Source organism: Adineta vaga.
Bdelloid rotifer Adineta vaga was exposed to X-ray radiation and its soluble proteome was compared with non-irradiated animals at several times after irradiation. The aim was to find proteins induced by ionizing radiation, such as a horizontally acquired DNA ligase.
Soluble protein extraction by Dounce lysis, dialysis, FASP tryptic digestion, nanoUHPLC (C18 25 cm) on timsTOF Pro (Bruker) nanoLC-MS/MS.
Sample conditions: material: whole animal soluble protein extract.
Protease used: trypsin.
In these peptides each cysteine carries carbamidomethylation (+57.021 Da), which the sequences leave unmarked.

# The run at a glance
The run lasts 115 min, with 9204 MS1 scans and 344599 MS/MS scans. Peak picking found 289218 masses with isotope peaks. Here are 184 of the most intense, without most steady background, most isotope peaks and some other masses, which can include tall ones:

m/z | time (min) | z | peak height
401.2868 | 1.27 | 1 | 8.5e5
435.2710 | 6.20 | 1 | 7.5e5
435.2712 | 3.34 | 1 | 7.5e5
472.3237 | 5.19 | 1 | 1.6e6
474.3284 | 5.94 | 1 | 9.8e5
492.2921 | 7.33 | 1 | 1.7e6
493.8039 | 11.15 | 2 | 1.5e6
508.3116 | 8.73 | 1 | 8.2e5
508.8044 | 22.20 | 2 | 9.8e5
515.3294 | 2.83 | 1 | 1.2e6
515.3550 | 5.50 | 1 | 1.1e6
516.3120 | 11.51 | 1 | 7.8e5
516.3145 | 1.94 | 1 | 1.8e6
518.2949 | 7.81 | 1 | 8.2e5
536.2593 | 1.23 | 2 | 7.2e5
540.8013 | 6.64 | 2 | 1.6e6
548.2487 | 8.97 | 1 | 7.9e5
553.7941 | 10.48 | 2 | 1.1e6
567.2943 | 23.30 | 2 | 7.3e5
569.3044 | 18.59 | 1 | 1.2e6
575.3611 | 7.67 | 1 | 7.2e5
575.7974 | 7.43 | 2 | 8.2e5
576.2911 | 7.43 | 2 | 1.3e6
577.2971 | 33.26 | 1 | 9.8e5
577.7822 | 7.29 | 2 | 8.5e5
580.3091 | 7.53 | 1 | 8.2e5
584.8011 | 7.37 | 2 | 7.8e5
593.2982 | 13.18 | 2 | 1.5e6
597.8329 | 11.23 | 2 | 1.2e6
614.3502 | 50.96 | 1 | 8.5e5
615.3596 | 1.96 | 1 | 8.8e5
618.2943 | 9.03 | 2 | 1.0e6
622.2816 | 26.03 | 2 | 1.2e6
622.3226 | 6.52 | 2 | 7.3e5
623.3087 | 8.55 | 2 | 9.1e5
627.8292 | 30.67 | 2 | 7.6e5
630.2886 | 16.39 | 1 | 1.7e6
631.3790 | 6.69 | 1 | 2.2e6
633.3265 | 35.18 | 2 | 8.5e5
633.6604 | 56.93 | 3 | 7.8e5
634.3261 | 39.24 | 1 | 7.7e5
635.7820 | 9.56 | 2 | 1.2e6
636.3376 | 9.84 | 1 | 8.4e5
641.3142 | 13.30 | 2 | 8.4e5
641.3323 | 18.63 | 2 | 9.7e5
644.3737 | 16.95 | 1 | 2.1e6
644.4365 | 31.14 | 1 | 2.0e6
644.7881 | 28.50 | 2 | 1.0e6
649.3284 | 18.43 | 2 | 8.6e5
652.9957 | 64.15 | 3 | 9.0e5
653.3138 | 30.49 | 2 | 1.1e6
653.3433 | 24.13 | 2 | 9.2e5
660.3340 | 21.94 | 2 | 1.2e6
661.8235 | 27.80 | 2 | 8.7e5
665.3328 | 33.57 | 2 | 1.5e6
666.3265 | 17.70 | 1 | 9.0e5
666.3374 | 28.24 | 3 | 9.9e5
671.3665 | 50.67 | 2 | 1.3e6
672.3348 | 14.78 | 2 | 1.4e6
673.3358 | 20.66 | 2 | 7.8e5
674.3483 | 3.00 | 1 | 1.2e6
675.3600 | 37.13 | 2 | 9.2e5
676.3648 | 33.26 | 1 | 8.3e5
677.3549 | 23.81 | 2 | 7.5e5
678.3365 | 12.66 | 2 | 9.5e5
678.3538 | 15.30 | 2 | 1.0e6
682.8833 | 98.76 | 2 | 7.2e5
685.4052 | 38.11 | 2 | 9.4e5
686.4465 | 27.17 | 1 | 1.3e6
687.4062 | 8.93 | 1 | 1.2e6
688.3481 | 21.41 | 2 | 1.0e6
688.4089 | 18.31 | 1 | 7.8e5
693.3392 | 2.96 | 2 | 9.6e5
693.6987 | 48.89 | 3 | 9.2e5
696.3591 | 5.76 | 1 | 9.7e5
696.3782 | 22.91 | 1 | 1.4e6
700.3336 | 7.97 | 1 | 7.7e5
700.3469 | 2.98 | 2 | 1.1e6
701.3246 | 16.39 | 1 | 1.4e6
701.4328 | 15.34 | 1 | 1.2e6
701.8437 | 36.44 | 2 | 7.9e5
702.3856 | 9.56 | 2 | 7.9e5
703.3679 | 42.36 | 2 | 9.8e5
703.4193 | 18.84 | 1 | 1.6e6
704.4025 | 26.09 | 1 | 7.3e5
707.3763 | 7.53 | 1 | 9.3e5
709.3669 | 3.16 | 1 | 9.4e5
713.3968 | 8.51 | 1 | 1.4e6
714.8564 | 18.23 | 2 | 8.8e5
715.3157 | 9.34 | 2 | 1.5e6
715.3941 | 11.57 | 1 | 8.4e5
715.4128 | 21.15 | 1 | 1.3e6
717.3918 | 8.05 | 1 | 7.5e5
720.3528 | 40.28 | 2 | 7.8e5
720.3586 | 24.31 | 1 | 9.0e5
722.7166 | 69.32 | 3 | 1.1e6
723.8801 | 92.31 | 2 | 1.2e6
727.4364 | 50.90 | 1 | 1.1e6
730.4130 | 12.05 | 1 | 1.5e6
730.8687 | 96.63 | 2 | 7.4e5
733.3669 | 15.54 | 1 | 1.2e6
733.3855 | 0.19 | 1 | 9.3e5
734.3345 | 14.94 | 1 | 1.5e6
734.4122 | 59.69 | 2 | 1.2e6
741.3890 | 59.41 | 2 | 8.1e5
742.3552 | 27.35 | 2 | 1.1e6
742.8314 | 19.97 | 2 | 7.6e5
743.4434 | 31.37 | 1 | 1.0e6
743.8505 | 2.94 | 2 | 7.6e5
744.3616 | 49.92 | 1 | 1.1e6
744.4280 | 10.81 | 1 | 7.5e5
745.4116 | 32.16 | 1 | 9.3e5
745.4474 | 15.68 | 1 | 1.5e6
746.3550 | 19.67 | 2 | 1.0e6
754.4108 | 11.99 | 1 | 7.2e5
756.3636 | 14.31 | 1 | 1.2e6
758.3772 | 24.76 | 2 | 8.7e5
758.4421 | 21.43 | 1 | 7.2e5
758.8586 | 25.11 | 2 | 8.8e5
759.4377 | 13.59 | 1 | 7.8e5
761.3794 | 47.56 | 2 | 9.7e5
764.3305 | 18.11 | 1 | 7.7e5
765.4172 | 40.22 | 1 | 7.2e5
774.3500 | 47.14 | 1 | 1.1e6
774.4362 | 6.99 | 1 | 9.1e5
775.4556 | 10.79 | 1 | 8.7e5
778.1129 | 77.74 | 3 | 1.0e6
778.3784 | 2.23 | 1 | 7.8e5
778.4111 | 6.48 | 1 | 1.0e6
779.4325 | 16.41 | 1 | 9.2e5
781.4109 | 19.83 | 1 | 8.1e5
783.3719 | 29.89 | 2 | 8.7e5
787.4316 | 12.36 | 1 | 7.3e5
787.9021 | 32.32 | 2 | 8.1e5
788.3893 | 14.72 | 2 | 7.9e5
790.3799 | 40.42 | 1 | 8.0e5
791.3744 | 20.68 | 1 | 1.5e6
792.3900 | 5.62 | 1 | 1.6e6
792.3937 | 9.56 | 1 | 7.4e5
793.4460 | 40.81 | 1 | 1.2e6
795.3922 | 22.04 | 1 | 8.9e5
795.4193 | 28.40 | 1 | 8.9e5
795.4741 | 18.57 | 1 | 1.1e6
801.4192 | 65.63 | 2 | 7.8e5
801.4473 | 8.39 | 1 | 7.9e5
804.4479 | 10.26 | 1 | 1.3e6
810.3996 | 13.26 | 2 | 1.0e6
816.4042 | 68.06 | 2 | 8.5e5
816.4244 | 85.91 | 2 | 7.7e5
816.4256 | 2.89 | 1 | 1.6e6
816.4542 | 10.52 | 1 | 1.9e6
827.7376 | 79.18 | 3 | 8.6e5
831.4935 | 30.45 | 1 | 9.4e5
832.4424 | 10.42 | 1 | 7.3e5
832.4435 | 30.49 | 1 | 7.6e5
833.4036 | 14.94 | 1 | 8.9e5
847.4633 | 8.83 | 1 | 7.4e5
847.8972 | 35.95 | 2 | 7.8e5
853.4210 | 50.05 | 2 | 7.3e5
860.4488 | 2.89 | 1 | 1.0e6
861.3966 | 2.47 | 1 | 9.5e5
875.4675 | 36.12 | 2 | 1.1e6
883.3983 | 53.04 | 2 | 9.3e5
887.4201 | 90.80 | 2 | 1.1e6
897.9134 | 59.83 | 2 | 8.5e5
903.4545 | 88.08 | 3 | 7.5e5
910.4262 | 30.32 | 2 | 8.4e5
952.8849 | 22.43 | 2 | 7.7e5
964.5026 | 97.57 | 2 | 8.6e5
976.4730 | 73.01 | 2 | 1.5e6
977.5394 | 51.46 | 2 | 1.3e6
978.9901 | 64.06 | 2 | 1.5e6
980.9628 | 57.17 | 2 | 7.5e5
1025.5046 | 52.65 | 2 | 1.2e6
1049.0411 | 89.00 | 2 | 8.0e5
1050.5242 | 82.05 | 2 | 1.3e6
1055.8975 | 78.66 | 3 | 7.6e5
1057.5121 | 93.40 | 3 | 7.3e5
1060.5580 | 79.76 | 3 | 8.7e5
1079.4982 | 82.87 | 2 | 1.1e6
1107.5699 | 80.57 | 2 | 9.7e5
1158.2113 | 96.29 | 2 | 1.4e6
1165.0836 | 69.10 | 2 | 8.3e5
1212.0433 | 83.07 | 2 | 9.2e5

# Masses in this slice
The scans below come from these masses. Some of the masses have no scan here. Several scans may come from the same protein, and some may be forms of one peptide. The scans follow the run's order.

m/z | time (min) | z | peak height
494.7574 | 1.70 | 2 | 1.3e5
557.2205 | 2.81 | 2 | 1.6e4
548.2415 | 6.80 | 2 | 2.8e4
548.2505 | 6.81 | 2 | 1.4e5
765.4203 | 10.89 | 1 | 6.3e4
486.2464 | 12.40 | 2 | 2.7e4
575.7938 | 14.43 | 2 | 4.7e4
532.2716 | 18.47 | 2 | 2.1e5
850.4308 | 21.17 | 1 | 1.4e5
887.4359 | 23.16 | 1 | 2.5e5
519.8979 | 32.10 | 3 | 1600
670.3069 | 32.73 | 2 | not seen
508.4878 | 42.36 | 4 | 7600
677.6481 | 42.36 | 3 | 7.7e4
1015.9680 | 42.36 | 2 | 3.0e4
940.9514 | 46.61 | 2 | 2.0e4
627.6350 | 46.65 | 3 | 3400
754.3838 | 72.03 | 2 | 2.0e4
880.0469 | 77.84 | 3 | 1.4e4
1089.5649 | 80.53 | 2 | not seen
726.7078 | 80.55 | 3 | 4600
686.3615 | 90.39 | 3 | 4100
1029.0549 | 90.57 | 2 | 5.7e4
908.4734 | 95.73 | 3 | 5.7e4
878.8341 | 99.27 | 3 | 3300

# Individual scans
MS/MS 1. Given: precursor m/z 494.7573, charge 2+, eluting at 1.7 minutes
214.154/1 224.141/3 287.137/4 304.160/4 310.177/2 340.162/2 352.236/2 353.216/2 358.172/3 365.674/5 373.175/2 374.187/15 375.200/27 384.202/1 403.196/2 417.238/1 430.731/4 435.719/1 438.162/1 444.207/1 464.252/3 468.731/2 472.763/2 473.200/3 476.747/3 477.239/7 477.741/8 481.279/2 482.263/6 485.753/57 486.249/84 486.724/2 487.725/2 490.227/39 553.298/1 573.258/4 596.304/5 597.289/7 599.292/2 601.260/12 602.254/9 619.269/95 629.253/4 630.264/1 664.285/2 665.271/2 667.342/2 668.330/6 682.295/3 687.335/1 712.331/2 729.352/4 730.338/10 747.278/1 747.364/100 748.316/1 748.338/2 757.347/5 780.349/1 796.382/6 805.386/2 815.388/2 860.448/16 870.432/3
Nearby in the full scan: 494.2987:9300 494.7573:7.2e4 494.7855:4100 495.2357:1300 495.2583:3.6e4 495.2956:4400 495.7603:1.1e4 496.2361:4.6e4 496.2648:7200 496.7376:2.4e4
Assignments: y2 = 304.16, y3 = 375.20, y4 = 490.23, y5 = 619.27, y6 = 747.36, y6^2+ = 374.19, y7 = 860.45, y7^2+ = 430.73, y2-NH3 = 287.14, y3-NH3 = 358.17, y4-NH3 = 473.20, y5-H2O = 601.26, y6-H2O = 729.35, y6-NH3 = 730.34, y6-NH3^2+ = 365.67, b2-H2O = 224.14, b3-H2O = 352.24, b3-NH3 = 353.22, b4-H2O = 481.28, b4-NH3 = 482.26, b5-H2O = 596.30, b5-NH3 = 597.29, b6-H2O = 667.34, b6-NH3 = 668.33, b7-H2O = 796.38, a2 = 214.15, parent-H2O^2+ = 485.75, parent-NH3^2+ = 486.25, internal KED = 373.18, internal KEDA = 444.21
Best match: QLKEDAER - 99%

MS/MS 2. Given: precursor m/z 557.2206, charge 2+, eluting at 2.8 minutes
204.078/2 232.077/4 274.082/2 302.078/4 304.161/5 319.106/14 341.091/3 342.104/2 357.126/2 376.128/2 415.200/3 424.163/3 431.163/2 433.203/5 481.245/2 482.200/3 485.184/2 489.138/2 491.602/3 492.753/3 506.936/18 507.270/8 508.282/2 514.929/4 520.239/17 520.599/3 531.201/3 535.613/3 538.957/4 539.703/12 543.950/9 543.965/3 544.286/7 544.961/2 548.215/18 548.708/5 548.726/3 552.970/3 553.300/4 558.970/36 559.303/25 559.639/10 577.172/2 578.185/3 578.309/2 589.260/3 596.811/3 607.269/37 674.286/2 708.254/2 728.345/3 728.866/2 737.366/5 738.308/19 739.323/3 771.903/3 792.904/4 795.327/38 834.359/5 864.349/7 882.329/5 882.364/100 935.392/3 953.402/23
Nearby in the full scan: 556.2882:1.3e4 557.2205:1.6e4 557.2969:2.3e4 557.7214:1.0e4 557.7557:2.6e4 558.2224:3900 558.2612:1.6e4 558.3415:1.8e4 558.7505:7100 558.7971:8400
Assignments: y2 = 304.16, y3 = 433.20, y4 = 520.24, y5 = 607.27, y6 = 738.31, y7 = 795.33, y8 = 882.36, y9 = 953.40, b2 = 232.08, b3 = 319.11, b4 = 376.13, y3-H2O = 415.20, y5-H2O = 589.26, y8-H2O = 864.35, y9-H2O = 935.39, a2 = 204.08, parent-H2O^2+ = 548.22, parent-NH3^2+ = 548.71
Best match: CASGMSSEER - 99%

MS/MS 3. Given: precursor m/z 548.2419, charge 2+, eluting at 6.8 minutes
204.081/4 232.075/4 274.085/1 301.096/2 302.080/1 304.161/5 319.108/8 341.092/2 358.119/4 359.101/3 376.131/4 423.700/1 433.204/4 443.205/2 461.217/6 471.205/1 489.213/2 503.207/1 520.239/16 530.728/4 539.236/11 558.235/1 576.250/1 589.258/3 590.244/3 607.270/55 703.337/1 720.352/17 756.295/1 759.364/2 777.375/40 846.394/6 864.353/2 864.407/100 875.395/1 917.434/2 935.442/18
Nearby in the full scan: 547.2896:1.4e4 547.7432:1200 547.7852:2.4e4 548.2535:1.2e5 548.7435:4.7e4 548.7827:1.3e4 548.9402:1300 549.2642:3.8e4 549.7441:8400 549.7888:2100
Assignments: y2 = 304.16, y3 = 433.20, y4 = 520.24, y5 = 607.27, y6 = 720.35, y7 = 777.38, y8 = 864.41, y9 = 935.44, b2 = 232.08, b3 = 319.11, b4 = 376.13, b5 = 489.21, b6 = 576.25, y4-NH3 = 503.21, y5-H2O = 589.26, y5-NH3 = 590.24, y6-NH3 = 703.34, y7-H2O = 759.36, y8-H2O = 846.39, y8-H2O^2+ = 423.70, y9-H2O = 917.43, b3-H2O = 301.10, b4-H2O = 358.12, b5-H2O = 471.21, b6-H2O = 558.24, a2 = 204.08, a5 = 461.22, parent-H2O^2+ = 539.24
Best match: CASGLSSEER - 99%

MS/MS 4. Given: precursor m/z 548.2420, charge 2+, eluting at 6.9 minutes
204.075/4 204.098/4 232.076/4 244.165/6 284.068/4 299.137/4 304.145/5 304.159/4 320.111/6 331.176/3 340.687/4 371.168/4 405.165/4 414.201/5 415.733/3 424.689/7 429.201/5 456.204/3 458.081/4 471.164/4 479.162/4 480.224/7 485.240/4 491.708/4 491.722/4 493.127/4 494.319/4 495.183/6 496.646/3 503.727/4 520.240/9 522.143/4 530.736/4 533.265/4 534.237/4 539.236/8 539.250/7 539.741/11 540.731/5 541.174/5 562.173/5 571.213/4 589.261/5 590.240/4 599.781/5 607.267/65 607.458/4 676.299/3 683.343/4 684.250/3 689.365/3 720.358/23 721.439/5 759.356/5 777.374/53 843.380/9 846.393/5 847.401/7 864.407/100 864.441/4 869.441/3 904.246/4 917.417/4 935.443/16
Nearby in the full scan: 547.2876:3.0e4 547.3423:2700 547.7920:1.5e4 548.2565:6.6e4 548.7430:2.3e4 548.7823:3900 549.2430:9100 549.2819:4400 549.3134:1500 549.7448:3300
The same precursor as scan 3 and at about the same time. Recurring here: scan 3's b2, y2, y4, y5, y6, y7, y8 and y9.
Assignments: y2 = 304.16, y4 = 520.24, y5 = 607.27, y6 = 720.36, y7 = 777.37, y8 = 864.41, y9 = 935.44, b2 = 232.08, y5-H2O = 589.26, y5-NH3 = 590.24, y7-H2O = 759.36, y8-H2O = 846.39, parent-H2O^2+ = 539.24
Best match: CASGLSSEER - 99%

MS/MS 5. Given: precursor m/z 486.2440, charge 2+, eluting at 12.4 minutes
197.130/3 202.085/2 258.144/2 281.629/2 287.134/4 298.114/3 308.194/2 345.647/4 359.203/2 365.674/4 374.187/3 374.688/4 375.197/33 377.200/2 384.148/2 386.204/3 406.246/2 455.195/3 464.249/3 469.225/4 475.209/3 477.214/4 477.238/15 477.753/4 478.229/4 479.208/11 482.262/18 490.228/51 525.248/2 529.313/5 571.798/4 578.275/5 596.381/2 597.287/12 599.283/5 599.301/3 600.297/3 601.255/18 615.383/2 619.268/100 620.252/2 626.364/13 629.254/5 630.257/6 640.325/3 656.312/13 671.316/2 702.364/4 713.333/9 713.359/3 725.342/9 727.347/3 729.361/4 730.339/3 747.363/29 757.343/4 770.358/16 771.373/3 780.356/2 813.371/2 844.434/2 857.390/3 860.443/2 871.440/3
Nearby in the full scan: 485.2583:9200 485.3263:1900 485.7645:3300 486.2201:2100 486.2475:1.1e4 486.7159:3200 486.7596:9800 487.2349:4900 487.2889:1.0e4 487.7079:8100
Compared with scan 1, the neutral mass is about 17.03 Da lighter. The peaks in common include that scan's y3, y4, y5, y6, y6^2+ and y7.
Assignments: y3 = 375.20, y4 = 490.23, y5 = 619.27, y6 = 747.36, y6^2+ = 374.19, y7 = 860.44, b4 = 482.26, b5 = 597.29, y2-NH3 = 287.13, y5-H2O = 601.26, y6-H2O = 729.36, y6-NH3 = 730.34, y6-NH3^2+ = 365.67, b4-H2O = 464.25, b7-NH3 = 780.36, a2 = 197.13, parent-H2O^2+ = 477.24, internal KE = 258.14
Best match: [-17.0265]-QLKEDAER - 99%

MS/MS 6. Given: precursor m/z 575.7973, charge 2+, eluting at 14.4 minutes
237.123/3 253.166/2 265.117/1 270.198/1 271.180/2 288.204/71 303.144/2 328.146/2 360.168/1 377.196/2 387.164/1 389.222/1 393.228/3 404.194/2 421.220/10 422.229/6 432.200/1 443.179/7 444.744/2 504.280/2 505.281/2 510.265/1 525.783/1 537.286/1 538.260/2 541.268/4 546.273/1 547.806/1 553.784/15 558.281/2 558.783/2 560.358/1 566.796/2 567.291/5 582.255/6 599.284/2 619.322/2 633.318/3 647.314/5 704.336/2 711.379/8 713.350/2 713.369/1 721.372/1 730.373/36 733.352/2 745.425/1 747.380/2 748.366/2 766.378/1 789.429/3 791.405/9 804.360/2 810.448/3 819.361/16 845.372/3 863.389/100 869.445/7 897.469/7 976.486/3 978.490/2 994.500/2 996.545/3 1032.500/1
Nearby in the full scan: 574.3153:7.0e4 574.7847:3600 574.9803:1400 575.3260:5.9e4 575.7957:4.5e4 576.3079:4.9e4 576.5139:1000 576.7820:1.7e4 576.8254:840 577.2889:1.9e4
Assignments: y2 = 288.20, y4 = 504.28, y5 = 633.32, y6 = 730.37, b2 = 265.12, b3 = 421.22, b5 = 647.31, b6 = 748.37, b7 = 863.39, b7^2+ = 432.20, b8 = 976.49, y2-NH3 = 271.18, y6-NH3 = 713.35, y7-NH3 = 869.45, y8-NH3 = 1032.50, b3-NH3 = 404.19, b7-H2O = 845.37, a2 = 237.12, a3 = 393.23, a5 = 619.32, parent-H2O^2+ = 566.80, parent-NH3^2+ = 567.29, internal PETD = 443.18
Best match: TYRPETDIR - 99%

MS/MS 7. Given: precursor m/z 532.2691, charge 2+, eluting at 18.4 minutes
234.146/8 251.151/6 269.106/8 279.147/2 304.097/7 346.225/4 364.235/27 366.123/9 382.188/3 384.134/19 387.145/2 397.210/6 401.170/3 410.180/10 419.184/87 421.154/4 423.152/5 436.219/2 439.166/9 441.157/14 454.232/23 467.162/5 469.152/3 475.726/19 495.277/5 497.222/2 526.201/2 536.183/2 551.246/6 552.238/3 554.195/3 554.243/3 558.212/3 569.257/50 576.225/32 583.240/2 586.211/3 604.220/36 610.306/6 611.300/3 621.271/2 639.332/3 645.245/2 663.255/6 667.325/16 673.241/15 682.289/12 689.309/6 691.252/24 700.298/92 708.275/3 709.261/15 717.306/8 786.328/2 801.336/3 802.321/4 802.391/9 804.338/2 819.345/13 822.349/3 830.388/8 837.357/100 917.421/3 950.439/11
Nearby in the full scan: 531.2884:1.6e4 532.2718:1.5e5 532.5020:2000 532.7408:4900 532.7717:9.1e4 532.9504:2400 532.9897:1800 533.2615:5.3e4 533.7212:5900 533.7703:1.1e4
Assignments: y2 = 234.15, y3 = 397.21, y4 = 454.23, y5 = 569.26, y6 = 700.30, y7 = 837.36, y7^2+ = 419.18, y8 = 950.44, y8^2+ = 475.73, b3 = 364.24, b4 = 495.28, b5 = 610.31, b6 = 667.33, b7 = 830.39, b8 = 917.42, y4-H2O = 436.22, y5-H2O = 551.25, y6-H2O = 682.29, y7-H2O = 819.35, y7-H2O^2+ = 410.18, b3-H2O = 346.23, a6 = 639.33, a7 = 802.39, internal IH = 251.15, internal HM = 269.11, internal MDG = 304.10, internal HMD = 384.13, internal DGYS = 423.15, internal HMDG = 441.16, internal MDGY = 467.16, internal IHMD = 497.22
Best match: IIHMDGYSK - 99%

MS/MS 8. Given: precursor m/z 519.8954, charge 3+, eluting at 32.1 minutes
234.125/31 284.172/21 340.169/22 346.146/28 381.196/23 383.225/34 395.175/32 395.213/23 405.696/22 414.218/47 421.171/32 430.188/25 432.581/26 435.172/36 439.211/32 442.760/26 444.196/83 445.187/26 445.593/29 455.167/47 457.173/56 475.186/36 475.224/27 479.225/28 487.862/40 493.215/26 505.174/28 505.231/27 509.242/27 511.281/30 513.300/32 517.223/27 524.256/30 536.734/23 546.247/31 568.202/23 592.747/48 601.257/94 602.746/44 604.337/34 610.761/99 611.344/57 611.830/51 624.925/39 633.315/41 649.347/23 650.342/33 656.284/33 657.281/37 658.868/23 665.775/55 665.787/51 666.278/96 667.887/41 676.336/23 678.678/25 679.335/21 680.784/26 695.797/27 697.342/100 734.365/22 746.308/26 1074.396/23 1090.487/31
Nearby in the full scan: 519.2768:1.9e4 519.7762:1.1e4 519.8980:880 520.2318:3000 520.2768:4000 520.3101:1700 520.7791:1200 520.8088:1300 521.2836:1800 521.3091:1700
Assignments: no assignments
Best match: no confident match

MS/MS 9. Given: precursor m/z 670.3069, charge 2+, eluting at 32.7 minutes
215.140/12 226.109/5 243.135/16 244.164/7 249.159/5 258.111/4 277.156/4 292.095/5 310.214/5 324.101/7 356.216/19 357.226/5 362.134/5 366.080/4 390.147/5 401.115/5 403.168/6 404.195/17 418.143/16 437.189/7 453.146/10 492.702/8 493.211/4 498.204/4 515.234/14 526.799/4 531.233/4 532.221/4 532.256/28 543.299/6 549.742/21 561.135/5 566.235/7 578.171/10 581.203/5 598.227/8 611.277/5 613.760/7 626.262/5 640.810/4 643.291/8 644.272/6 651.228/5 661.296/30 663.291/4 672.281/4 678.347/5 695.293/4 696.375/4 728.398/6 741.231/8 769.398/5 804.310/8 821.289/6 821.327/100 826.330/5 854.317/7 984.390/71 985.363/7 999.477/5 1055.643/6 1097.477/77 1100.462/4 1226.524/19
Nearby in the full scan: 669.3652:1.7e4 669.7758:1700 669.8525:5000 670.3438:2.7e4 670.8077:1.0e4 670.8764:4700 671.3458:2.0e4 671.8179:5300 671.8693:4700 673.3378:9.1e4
Assignments: no assignments
Best match: unassigned

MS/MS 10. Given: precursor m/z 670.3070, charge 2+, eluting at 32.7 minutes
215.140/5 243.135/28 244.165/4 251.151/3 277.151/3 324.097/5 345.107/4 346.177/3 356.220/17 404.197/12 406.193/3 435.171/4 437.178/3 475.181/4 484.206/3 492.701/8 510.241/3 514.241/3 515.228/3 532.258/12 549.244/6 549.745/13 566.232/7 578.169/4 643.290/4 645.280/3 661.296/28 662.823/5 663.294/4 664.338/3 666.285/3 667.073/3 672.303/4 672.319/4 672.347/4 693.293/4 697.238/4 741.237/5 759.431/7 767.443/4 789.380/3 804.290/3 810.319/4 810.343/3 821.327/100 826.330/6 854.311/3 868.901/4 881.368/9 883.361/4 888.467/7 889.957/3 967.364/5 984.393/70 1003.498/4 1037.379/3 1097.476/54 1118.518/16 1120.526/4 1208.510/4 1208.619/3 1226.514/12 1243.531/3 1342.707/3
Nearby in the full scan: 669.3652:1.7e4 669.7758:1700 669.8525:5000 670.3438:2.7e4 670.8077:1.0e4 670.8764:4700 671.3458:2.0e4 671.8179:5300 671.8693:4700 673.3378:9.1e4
Assignments: no assignments
Best match: unassigned

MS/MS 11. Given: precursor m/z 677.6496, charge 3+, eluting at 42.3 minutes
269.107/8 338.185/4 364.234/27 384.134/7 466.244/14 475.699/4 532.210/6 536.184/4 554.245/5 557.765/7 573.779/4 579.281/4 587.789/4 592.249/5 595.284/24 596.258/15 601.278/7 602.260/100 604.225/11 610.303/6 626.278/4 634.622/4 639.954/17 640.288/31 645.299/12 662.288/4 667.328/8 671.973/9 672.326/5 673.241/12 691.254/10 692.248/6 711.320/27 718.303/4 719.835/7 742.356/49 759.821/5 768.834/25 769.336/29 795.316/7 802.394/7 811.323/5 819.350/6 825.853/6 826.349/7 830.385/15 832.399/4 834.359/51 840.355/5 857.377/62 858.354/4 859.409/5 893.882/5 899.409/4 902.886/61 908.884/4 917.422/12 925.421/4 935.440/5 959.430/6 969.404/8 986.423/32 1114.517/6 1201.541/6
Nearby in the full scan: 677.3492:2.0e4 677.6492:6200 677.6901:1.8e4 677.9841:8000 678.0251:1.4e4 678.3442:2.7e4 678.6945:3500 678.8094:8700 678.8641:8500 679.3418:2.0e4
Against scan 7, this peptide measures about 967.40 Da heavier. The peaks in common include scan 7's b3, b5, b6, b7 and b8. Shifted by that mass, divided by the ion's charge: that scan's y2 to 1201.54 (y9 here), y7^2+ to 902.89 (y14^2+ here), y8^2+ to 959.43 (y15^2+ here).
Assignments: y2 = 338.19, y3 = 466.24, y4 = 595.28, y5 = 742.36, y6 = 857.38, y7 = 986.42, y8 = 1114.52, y8^2+ = 557.77, y9 = 1201.54, y9^2+ = 601.28, y11^2+ = 711.32, y12^2+ = 768.83, y13^2+ = 834.36, y14^2+ = 902.89, y14^3+ = 602.26, y15^2+ = 959.43, y15^3+ = 639.95, b3 = 364.23, b5 = 610.30, b6 = 667.33, b7 = 830.39, b8 = 917.42, b10^2+ = 587.79, b11^2+ = 645.30, y6-NH3 = 840.36, y7-NH3 = 969.40, y12-H2O^2+ = 759.82, y13-NH3^2+ = 825.85, y14-H2O^2+ = 893.88, b8-H2O = 899.41, a7 = 802.39, parent-NH3^3+ = 671.97, internal HM = 269.11, internal HMD = 384.13, y15^3+ 13C = 640.29, y12^2+ 13C = 769.34, y13-NH3^2+ 13C = 826.35
Best match: IIHMDGYSKEDFEQYR - 99%

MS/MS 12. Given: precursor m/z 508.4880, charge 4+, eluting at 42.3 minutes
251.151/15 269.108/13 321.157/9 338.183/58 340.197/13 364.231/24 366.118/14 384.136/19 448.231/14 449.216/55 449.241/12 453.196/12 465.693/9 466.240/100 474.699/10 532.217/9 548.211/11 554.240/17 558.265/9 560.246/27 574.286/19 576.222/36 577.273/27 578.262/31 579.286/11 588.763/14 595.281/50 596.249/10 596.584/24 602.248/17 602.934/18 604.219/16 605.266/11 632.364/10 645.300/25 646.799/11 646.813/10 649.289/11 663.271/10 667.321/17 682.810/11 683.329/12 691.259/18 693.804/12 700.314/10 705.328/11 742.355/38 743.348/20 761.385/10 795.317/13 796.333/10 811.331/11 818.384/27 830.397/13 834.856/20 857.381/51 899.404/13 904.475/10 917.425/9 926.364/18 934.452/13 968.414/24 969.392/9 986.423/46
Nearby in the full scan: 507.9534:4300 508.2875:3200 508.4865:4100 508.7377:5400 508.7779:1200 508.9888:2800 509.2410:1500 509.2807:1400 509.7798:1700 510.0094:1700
The same neutral mass as scan 11, at another charge and at about the same time. The peaks in common include scan 11's b11^2+, y2, y3, y4, y5, y6, y7 and y14^3+.
Assignments: y2 = 338.18, y3 = 466.24, y4 = 595.28, y5 = 742.36, y6 = 857.38, y7 = 986.42, y10^2+ = 682.81, y14^3+ = 602.25, b3 = 364.23, b6 = 667.32, b7 = 830.40, b8 = 917.43, b11^2+ = 645.30, y2-NH3 = 321.16, y3-H2O = 448.23, y3-NH3 = 449.22, y4-H2O = 577.27, y4-NH3 = 578.26, y7-H2O = 968.41, y7-NH3 = 969.39, b8-H2O = 899.40, internal IH = 251.15, internal HM = 269.11, internal HMD = 384.14
Best match: IIHMDGYSKEDFEQYR - 99%

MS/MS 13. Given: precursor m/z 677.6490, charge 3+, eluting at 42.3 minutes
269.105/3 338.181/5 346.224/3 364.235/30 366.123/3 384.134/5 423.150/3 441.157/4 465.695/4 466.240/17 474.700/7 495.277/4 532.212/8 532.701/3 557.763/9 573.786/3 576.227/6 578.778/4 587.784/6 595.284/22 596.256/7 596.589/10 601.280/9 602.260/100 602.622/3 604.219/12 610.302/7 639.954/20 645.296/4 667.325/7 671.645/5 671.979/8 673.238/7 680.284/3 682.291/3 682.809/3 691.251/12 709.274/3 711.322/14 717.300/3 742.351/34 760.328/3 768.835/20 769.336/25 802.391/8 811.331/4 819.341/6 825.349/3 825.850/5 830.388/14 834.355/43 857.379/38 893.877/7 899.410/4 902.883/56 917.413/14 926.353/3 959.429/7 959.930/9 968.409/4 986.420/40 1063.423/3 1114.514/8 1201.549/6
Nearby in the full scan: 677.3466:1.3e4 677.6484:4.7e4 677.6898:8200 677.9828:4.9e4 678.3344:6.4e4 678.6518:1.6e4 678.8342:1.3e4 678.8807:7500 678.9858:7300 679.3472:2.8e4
The same precursor as scan 11 and at about the same time. Recurring here: that scan's y9^2+, y11^2+, y12^2+, y13^2+, y14^2+, y14^3+, y15^2+ and y15^3+.
Assignments: y2 = 338.18, y3 = 466.24, y4 = 595.28, y5 = 742.35, y6 = 857.38, y7 = 986.42, y8 = 1114.51, y8^2+ = 557.76, y9 = 1201.55, y9^2+ = 601.28, y10^2+ = 682.81, y11^2+ = 711.32, y12^2+ = 768.84, y13^2+ = 834.36, y14^2+ = 902.88, y14^3+ = 602.26, y15^2+ = 959.43, y15^3+ = 639.95, b3 = 364.24, b4 = 495.28, b5 = 610.30, b6 = 667.33, b7 = 830.39, b8 = 917.41, b10^2+ = 587.78, b11^2+ = 645.30, y7-H2O = 968.41, y12-NH3^2+ = 760.33, y13-H2O^2+ = 825.35, y13-NH3^2+ = 825.85, y14-H2O^2+ = 893.88, b3-H2O = 346.22, b8-H2O = 899.41, b10-H2O^2+ = 578.78, a7 = 802.39, parent-H2O^3+ = 671.65, parent-NH3^3+ = 671.98, internal HM = 269.11, internal HMD = 384.13, internal DGYS = 423.15, internal HMDG = 441.16, y12^2+ 13C = 769.34, y15^2+ 13C = 959.93
Best match: IIHMDGYSKEDFEQYR - 99%

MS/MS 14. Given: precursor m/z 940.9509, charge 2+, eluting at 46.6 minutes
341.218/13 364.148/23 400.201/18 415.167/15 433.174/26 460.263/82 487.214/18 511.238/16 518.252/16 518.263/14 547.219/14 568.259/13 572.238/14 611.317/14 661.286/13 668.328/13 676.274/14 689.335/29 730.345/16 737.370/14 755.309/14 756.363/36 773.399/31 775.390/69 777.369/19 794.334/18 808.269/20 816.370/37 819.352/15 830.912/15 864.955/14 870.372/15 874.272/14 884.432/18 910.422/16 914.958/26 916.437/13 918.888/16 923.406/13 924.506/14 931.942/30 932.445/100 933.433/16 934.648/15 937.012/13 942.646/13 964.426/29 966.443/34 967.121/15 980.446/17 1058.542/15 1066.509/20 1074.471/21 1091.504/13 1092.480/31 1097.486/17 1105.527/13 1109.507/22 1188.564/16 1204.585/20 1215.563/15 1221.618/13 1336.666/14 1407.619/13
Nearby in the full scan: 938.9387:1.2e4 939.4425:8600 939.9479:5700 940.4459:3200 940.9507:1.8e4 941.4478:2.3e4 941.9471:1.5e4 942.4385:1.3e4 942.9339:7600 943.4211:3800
Assignments: y3 = 460.26, y5 = 689.34, y8 = 980.45, y10 = 1221.62, y11^2+ = 668.33, y13^2+ = 775.39, b4 = 433.17, b7 = 773.40, b10 = 1105.53, y7-NH3 = 816.37, y9-NH3 = 1091.50, y10-NH3 = 1204.59, y14-H2O^2+ = 830.91, b4-H2O = 415.17, b7-NH3 = 756.36, b8-NH3 = 884.43, parent-H2O^2+ = 931.94, parent-NH3^2+ = 932.45, internal LNI = 341.22
Best match: AMETLNIQFGSNDRER - 95%

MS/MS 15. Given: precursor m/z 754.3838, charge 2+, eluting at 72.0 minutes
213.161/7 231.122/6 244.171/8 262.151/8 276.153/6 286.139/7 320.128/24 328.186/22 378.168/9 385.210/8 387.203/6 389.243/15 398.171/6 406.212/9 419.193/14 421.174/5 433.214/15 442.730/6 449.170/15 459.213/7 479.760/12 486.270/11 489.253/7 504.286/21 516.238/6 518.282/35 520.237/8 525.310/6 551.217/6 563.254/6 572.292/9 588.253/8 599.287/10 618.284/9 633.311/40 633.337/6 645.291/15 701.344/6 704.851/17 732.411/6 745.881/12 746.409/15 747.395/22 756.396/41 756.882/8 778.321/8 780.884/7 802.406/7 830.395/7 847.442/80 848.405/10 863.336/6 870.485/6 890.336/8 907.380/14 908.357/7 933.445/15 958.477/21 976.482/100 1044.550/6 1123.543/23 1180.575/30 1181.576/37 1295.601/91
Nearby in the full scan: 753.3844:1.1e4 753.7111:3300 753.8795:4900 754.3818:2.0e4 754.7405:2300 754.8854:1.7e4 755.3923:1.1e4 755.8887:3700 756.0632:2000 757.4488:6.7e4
Assignments: y2 = 276.15, y3 = 389.24, y4 = 518.28, y5 = 633.31, y7 = 847.44, y8 = 976.48, y9 = 1123.54, y10 = 1180.58, y11 = 1295.60, y12^2+ = 704.85, b2 = 213.16, b3 = 328.19, b4 = 385.21, y8-H2O = 958.48, internal IDG = 286.14, internal FET = 378.17, internal DGFE = 449.17, y10 13C = 1181.58
Best match: VIDGFETLDELEK - 99%

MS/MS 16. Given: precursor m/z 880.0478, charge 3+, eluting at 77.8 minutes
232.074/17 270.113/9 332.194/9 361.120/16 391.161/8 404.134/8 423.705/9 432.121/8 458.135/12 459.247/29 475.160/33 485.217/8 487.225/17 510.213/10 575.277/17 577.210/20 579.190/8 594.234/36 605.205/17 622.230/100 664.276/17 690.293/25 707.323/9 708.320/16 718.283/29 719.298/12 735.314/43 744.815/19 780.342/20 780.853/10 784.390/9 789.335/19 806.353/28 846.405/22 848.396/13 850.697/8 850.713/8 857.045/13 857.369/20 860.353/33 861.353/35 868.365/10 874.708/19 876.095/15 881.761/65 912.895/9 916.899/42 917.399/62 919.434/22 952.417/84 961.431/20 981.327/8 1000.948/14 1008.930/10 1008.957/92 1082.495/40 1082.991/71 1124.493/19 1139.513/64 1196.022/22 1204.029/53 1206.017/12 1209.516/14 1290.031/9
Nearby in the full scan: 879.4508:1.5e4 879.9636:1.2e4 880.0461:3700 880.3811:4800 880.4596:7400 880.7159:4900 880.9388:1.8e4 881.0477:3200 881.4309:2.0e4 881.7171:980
Assignments: y3 = 459.25, y6 = 846.41, y6^2+ = 423.71, y7 = 961.43, y8 = 1124.49, y11^2+ = 744.82, y12^2+ = 780.34, y13^2+ = 860.35, y14^2+ = 916.90, y15^2+ = 952.42, y16^2+ = 1008.96, y17^2+ = 1082.50, y18^2+ = 1139.51, y19^2+ = 1204.03, b2 = 232.07, b3 = 361.12, b4 = 475.16, b5 = 622.23, b6 = 735.31, b7 = 806.35, b8 = 919.43, b4-NH3 = 458.14, b5-NH3 = 605.21, b6-NH3 = 718.28, a5 = 594.23, a6 = 707.32, internal ENF = 391.16, y14^2+ 13C = 917.40, y17^2+ 13C = 1082.99
Best match: ACENFLALCASNYYDNCLFHR - 99%

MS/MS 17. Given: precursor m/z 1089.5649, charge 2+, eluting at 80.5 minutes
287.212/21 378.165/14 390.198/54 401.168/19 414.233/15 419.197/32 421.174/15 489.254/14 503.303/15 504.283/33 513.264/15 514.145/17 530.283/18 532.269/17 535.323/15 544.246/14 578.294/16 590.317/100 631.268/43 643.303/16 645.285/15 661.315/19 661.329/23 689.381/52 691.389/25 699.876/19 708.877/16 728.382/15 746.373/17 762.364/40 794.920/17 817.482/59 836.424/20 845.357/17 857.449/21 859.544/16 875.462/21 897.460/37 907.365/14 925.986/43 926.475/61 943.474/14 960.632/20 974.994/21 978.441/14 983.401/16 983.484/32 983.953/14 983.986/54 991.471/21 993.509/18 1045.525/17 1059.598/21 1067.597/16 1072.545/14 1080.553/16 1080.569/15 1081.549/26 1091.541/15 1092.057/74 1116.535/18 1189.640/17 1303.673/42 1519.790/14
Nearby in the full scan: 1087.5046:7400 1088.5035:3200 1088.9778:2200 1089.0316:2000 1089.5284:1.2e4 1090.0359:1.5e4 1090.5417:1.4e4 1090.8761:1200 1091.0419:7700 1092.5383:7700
Assignments: no assignments
Best match: none found

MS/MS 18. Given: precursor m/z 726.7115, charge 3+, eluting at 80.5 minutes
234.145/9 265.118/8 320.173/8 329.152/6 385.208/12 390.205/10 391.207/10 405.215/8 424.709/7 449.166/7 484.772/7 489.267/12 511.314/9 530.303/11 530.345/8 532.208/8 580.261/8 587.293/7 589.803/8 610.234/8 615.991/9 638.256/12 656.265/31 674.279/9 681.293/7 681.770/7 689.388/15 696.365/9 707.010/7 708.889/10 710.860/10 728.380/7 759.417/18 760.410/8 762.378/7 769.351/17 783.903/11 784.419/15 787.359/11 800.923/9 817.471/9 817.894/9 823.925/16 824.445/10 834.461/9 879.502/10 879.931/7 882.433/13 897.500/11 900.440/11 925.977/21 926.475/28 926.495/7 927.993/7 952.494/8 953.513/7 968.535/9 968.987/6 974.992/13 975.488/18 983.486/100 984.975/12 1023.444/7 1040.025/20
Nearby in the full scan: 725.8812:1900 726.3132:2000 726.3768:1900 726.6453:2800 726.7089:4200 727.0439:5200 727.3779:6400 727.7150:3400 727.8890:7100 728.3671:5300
Assignments: y6 = 689.39, y7 = 817.47, y9^2+ = 530.30, y12^2+ = 708.89, y13^2+ = 759.42, y14^2+ = 823.93, y16^2+ = 925.98, y17^2+ = 983.49, y18^2+ = 1040.03, b4 = 385.21, b7 = 762.38, y17-NH3^2+ = 974.99, internal DGFE = 449.17, y16^2+ 13C = 926.48, y17-NH3^2+ 13C = 975.49
Best match: VIDGFETLDELEKVSVNE[+14.0157]K - 40% / VIDGFETLDELEK[+14.0157]VSVNEK - 20% / VIDGFETLDELE[+14.0157]KVSVNEK - 5%

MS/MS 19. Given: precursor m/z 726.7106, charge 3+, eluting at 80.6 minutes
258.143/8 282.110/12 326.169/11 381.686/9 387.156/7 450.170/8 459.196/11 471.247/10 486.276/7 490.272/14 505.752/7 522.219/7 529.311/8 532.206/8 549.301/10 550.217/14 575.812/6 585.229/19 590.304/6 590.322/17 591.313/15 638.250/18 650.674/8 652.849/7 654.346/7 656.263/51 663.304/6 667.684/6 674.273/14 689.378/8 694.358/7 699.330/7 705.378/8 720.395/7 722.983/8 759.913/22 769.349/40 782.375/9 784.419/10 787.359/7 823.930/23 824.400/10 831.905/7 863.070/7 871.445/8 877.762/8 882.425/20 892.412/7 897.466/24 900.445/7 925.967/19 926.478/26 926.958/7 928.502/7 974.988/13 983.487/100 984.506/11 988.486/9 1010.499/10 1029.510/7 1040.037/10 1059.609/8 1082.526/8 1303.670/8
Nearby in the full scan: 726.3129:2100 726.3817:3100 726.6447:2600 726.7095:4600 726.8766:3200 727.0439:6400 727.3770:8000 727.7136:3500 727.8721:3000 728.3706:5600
Against scan 15, the neutral mass is about 670.36 Da heavier. Moved by the same mass, divided by the ion's charge: scan 15's y3 to 1059.61 (y9 here), y5 to 1303.67 (y11 here), y12^2+ to 1040.04 (y18^2+ here).
Assignments: y5 = 590.32, y6 = 689.38, y9 = 1059.61, y11 = 1303.67, y14^2+ = 823.93, y15^2+ = 897.47, y16^2+ = 925.97, y17^2+ = 983.49, y18^2+ = 1040.04, y8-H2O = 928.50, y17-NH3^2+ = 974.99, internal LDEL = 471.25
Best match: VIDGFETLDELEKVSVNE[+14.0157]K - 75%

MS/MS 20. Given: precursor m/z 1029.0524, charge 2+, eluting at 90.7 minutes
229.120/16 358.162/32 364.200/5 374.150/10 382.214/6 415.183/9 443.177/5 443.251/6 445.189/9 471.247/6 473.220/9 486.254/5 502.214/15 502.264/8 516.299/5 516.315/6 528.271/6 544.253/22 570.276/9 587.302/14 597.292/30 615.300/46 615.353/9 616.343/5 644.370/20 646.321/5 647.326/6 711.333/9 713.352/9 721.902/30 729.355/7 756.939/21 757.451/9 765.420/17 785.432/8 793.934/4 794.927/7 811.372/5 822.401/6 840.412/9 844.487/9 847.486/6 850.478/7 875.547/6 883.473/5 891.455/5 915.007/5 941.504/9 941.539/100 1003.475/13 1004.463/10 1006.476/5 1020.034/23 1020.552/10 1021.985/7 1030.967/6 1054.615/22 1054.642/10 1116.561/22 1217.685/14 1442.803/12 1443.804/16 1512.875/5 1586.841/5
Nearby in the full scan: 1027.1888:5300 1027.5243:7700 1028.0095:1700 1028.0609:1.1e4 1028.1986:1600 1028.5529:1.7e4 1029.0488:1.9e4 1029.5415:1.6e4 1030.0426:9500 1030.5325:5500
Assignments: y4 = 516.32, y5 = 644.37, y6 = 757.45, y7 = 844.49, y8 = 941.54, y9 = 1054.62, y10 = 1217.69, y12 = 1442.80, y12^2+ = 721.90, y13^2+ = 765.42, y14 = 1586.84, y14^2+ = 793.93, y15^2+ = 850.48, y16^2+ = 915.01, b2 = 229.12, b3 = 358.16, b4 = 471.25, b5 = 528.27, b6 = 615.30, b8 = 840.41, b9 = 1003.48, b10 = 1116.56, y14-NH3^2+ = 785.43, b6-H2O = 597.29, b8-H2O = 822.40, a4 = 443.25, a6 = 587.30, parent-H2O^2+ = 1020.03, parent-NH3^2+ = 1020.55, internal DEIG = 415.18, internal PQYL = 502.26, y12 13C = 1443.80
Best match: LDEIGSPQYLPSIQDILR - 99%

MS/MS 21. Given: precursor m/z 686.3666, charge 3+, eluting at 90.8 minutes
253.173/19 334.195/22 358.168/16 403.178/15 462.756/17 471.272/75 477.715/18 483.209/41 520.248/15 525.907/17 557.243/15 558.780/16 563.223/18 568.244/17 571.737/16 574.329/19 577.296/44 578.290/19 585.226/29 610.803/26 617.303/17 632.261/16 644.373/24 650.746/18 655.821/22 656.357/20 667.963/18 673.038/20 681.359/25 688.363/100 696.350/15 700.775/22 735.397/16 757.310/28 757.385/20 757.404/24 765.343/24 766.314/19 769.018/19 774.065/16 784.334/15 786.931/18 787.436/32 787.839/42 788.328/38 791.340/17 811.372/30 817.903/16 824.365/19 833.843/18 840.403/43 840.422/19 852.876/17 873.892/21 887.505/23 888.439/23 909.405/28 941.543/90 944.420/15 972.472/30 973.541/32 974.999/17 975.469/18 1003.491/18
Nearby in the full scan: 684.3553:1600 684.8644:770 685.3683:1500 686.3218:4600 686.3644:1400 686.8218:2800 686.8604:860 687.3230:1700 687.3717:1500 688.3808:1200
Same neutral mass as scan 20, in a different charge state and at about the same time. Recurring here: scan 20's b3, b8, b9, y5 and y8.
Assignments: y5 = 644.37, y8 = 941.54, y8^2+ = 471.27, b3 = 358.17, b8 = 840.40, b9 = 1003.49, y8-NH3^2+ = 462.76
Best match: LDEIGSPQYLPSIQDILR - 85%

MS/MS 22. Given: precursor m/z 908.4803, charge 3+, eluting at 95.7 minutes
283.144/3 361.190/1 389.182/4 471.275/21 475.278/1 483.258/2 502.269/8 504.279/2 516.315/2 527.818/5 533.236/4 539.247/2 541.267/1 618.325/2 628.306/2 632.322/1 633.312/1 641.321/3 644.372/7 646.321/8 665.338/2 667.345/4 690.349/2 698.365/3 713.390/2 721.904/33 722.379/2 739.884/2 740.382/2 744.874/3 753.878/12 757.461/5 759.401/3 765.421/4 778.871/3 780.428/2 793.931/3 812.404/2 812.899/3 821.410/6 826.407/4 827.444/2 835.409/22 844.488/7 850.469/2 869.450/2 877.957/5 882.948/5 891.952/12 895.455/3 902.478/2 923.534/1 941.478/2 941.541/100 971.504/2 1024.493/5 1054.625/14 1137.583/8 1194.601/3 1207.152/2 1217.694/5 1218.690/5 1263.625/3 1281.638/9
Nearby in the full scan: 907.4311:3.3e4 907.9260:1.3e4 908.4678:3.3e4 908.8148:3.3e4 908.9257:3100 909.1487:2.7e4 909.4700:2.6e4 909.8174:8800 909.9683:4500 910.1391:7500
Against scan 20, the neutral mass is about 666.33 Da heavier. Recurring here: scan 20's y7, y8, y9, y10, y12^2+, y13^2+, y14^2+ and y15^2+. Shifted by that mass: scan 20's b2 to 895.46 (b7 here), b3 to 1024.49 (b8 here), b4 to 1137.58 (b9 here), b5 to 1194.60 (b10 here), b6 to 1281.64 (b11 here).
Assignments: y4 = 516.32, y5 = 644.37, y6 = 757.46, y7 = 844.49, y8 = 941.54, y8^2+ = 471.28, y9 = 1054.63, y9^2+ = 527.82, y10 = 1217.69, y12^2+ = 721.90, y13^2+ = 765.42, y14^2+ = 793.93, y15^2+ = 850.47, y21^2+ = 1207.15, b4 = 539.25, b5 = 667.35, b6 = 780.43, b7 = 895.46, b8 = 1024.49, b9 = 1137.58, b10 = 1194.60, b11 = 1281.64, b11^2+ = 641.32, b13^2+ = 753.88, b14^2+ = 835.41, b15^2+ = 891.95, y8-H2O = 923.53, y12-NH3^2+ = 713.39, b11-H2O = 1263.63, b11-H2O^2+ = 632.32, b13-H2O^2+ = 744.87, b14-H2O^2+ = 826.41, b15-H2O^2+ = 882.95, a2 = 283.14, parent-H2O^3+ = 902.48, internal PQY = 389.18, internal PQYL = 502.27, internal FLDK = 504.28, y10 13C = 1218.69
Best match: YFLDKLDEIGSPQYLPSIQDILR - 99%

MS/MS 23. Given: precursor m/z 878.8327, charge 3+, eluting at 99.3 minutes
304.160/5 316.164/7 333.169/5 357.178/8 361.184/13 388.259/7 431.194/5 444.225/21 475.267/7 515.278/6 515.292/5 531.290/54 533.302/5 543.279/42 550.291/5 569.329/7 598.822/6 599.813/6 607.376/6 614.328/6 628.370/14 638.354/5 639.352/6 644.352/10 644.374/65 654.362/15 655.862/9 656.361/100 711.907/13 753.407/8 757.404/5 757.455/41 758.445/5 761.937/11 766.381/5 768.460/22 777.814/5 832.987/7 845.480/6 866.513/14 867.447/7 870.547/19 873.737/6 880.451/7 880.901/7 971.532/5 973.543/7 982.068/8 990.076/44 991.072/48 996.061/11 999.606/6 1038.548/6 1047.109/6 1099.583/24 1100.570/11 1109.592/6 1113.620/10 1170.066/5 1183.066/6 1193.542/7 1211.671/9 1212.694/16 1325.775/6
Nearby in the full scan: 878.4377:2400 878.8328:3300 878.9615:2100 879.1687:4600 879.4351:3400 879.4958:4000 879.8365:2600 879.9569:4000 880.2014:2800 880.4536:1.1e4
Assignments: y2 = 304.16, y3 = 361.18, y5 = 531.29, y6 = 644.37, y7 = 757.46, y8 = 870.55, y10 = 1113.62, y11 = 1212.69, y12 = 1325.78, y14^2+ = 768.46, y18^2+ = 990.08, y23^2+ = 1211.67, b6 = 543.28, b7 = 656.36, b8 = 753.41, b10 = 971.53, b11 = 1099.58, b7-H2O = 638.35, a7 = 628.37, internal PFA = 316.16, internal DQL = 357.18, internal PFAQ = 444.23, internal PFAQPI = 654.36
Best match: VIASDGIPFAQPILVDQLIIGLGER - 99%

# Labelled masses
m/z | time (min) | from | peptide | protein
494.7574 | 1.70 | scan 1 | QLKEDAER | Guanine nucleotide-binding protein G(O) subunit alpha (A0A815PFQ7)
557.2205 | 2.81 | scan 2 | CASGMSSEER | Guanine nucleotide-binding protein G(O) subunit alpha (A0A815PFQ7)
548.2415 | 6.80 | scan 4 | CASGLSSEER | a variant or close relative of Guanine nucleotide-binding protein G(O) subunit alpha (A0A815PFQ7)
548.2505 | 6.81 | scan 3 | CASGLSSEER | a variant or close relative of Guanine nucleotide-binding protein G(O) subunit alpha (A0A815PFQ7)
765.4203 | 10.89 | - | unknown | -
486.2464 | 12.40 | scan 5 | [-17.0265]-QLKEDAER | Guanine nucleotide-binding protein G(O) subunit alpha (A0A815PFQ7)
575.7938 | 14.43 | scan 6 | TYRPETDIR | Peptidyl-prolyl cis-trans isomerase (A0A814FZA9)
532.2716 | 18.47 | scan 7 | IIHMDGYSK | Guanine nucleotide-binding protein G(O) subunit alpha (A0A815PFQ7)
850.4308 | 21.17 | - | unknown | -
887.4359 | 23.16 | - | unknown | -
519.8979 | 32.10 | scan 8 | unknown | -
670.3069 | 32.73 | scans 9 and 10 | unknown | -
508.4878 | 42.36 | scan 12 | IIHMDGYSKEDFEQYR | Guanine nucleotide-binding protein G(O) subunit alpha (A0A815PFQ7)
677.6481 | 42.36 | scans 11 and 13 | IIHMDGYSKEDFEQYR | Guanine nucleotide-binding protein G(O) subunit alpha (A0A815PFQ7)
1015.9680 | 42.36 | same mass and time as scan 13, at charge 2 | IIHMDGYSKEDFEQYR | Guanine nucleotide-binding protein G(O) subunit alpha (A0A815PFQ7)
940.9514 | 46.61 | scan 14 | AMETLNIQFGSNDRER | a variant or close relative of Guanine nucleotide-binding protein G(O) subunit alpha (A0A815PFQ7)
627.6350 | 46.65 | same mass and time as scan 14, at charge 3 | AMETLNIQFGSNDRER | a variant or close relative of Guanine nucleotide-binding protein G(O) subunit alpha (A0A815PFQ7)
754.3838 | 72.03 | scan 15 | VIDGFETLDELEK | Peptidyl-prolyl cis-trans isomerase (A0A814FZA9)
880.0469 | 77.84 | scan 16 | ACENFLALCASNYYDNCLFHR | Peptidyl-prolyl cis-trans isomerase (A0A814FZA9)
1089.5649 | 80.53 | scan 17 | unknown | -
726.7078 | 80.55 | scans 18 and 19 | VIDGFETLDELEKVSVNE[+14.0157]K (uncertain) | Peptidyl-prolyl cis-trans isomerase (A0A814FZA9), if the peptide is right
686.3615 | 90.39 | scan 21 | LDEIGSPQYLPSIQDILR | a variant or close relative of Guanine nucleotide-binding protein G(O) subunit alpha (A0A815PFQ7)
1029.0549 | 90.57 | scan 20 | LDEIGSPQYLPSIQDILR | a variant or close relative of Guanine nucleotide-binding protein G(O) subunit alpha (A0A815PFQ7)
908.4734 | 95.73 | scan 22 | YFLDKLDEIGSPQYLPSIQDILR | a variant or close relative of Guanine nucleotide-binding protein G(O) subunit alpha (A0A815PFQ7)
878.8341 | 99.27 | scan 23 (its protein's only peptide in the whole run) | VIASDGIPFAQPILVDQLIIGLGER | Plastocyanin-like domain-containing protein (A0A820LWE7) (rests on one peptide)

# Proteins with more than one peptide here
- Scans 1, 2, 3, 4, 5, 7, 11, 12, 13, 14, 20, 21 and 22: 8 peptides of Guanine nucleotide-binding protein G(O) subunit alpha (EDS130_LOCUS39268, A0A815PFQ7, Adineta ricciae) or of its close relatives.
- Scans 6, 15 and 16: 3 peptides of Peptidyl-prolyl cis-trans isomerase (EDS130_LOCUS14441, A0A814FZA9, Adineta ricciae). These scans cover residues 24-44, 121-133 and 140-148 of its 161 residues. Scans 18 and 19 may belong here too.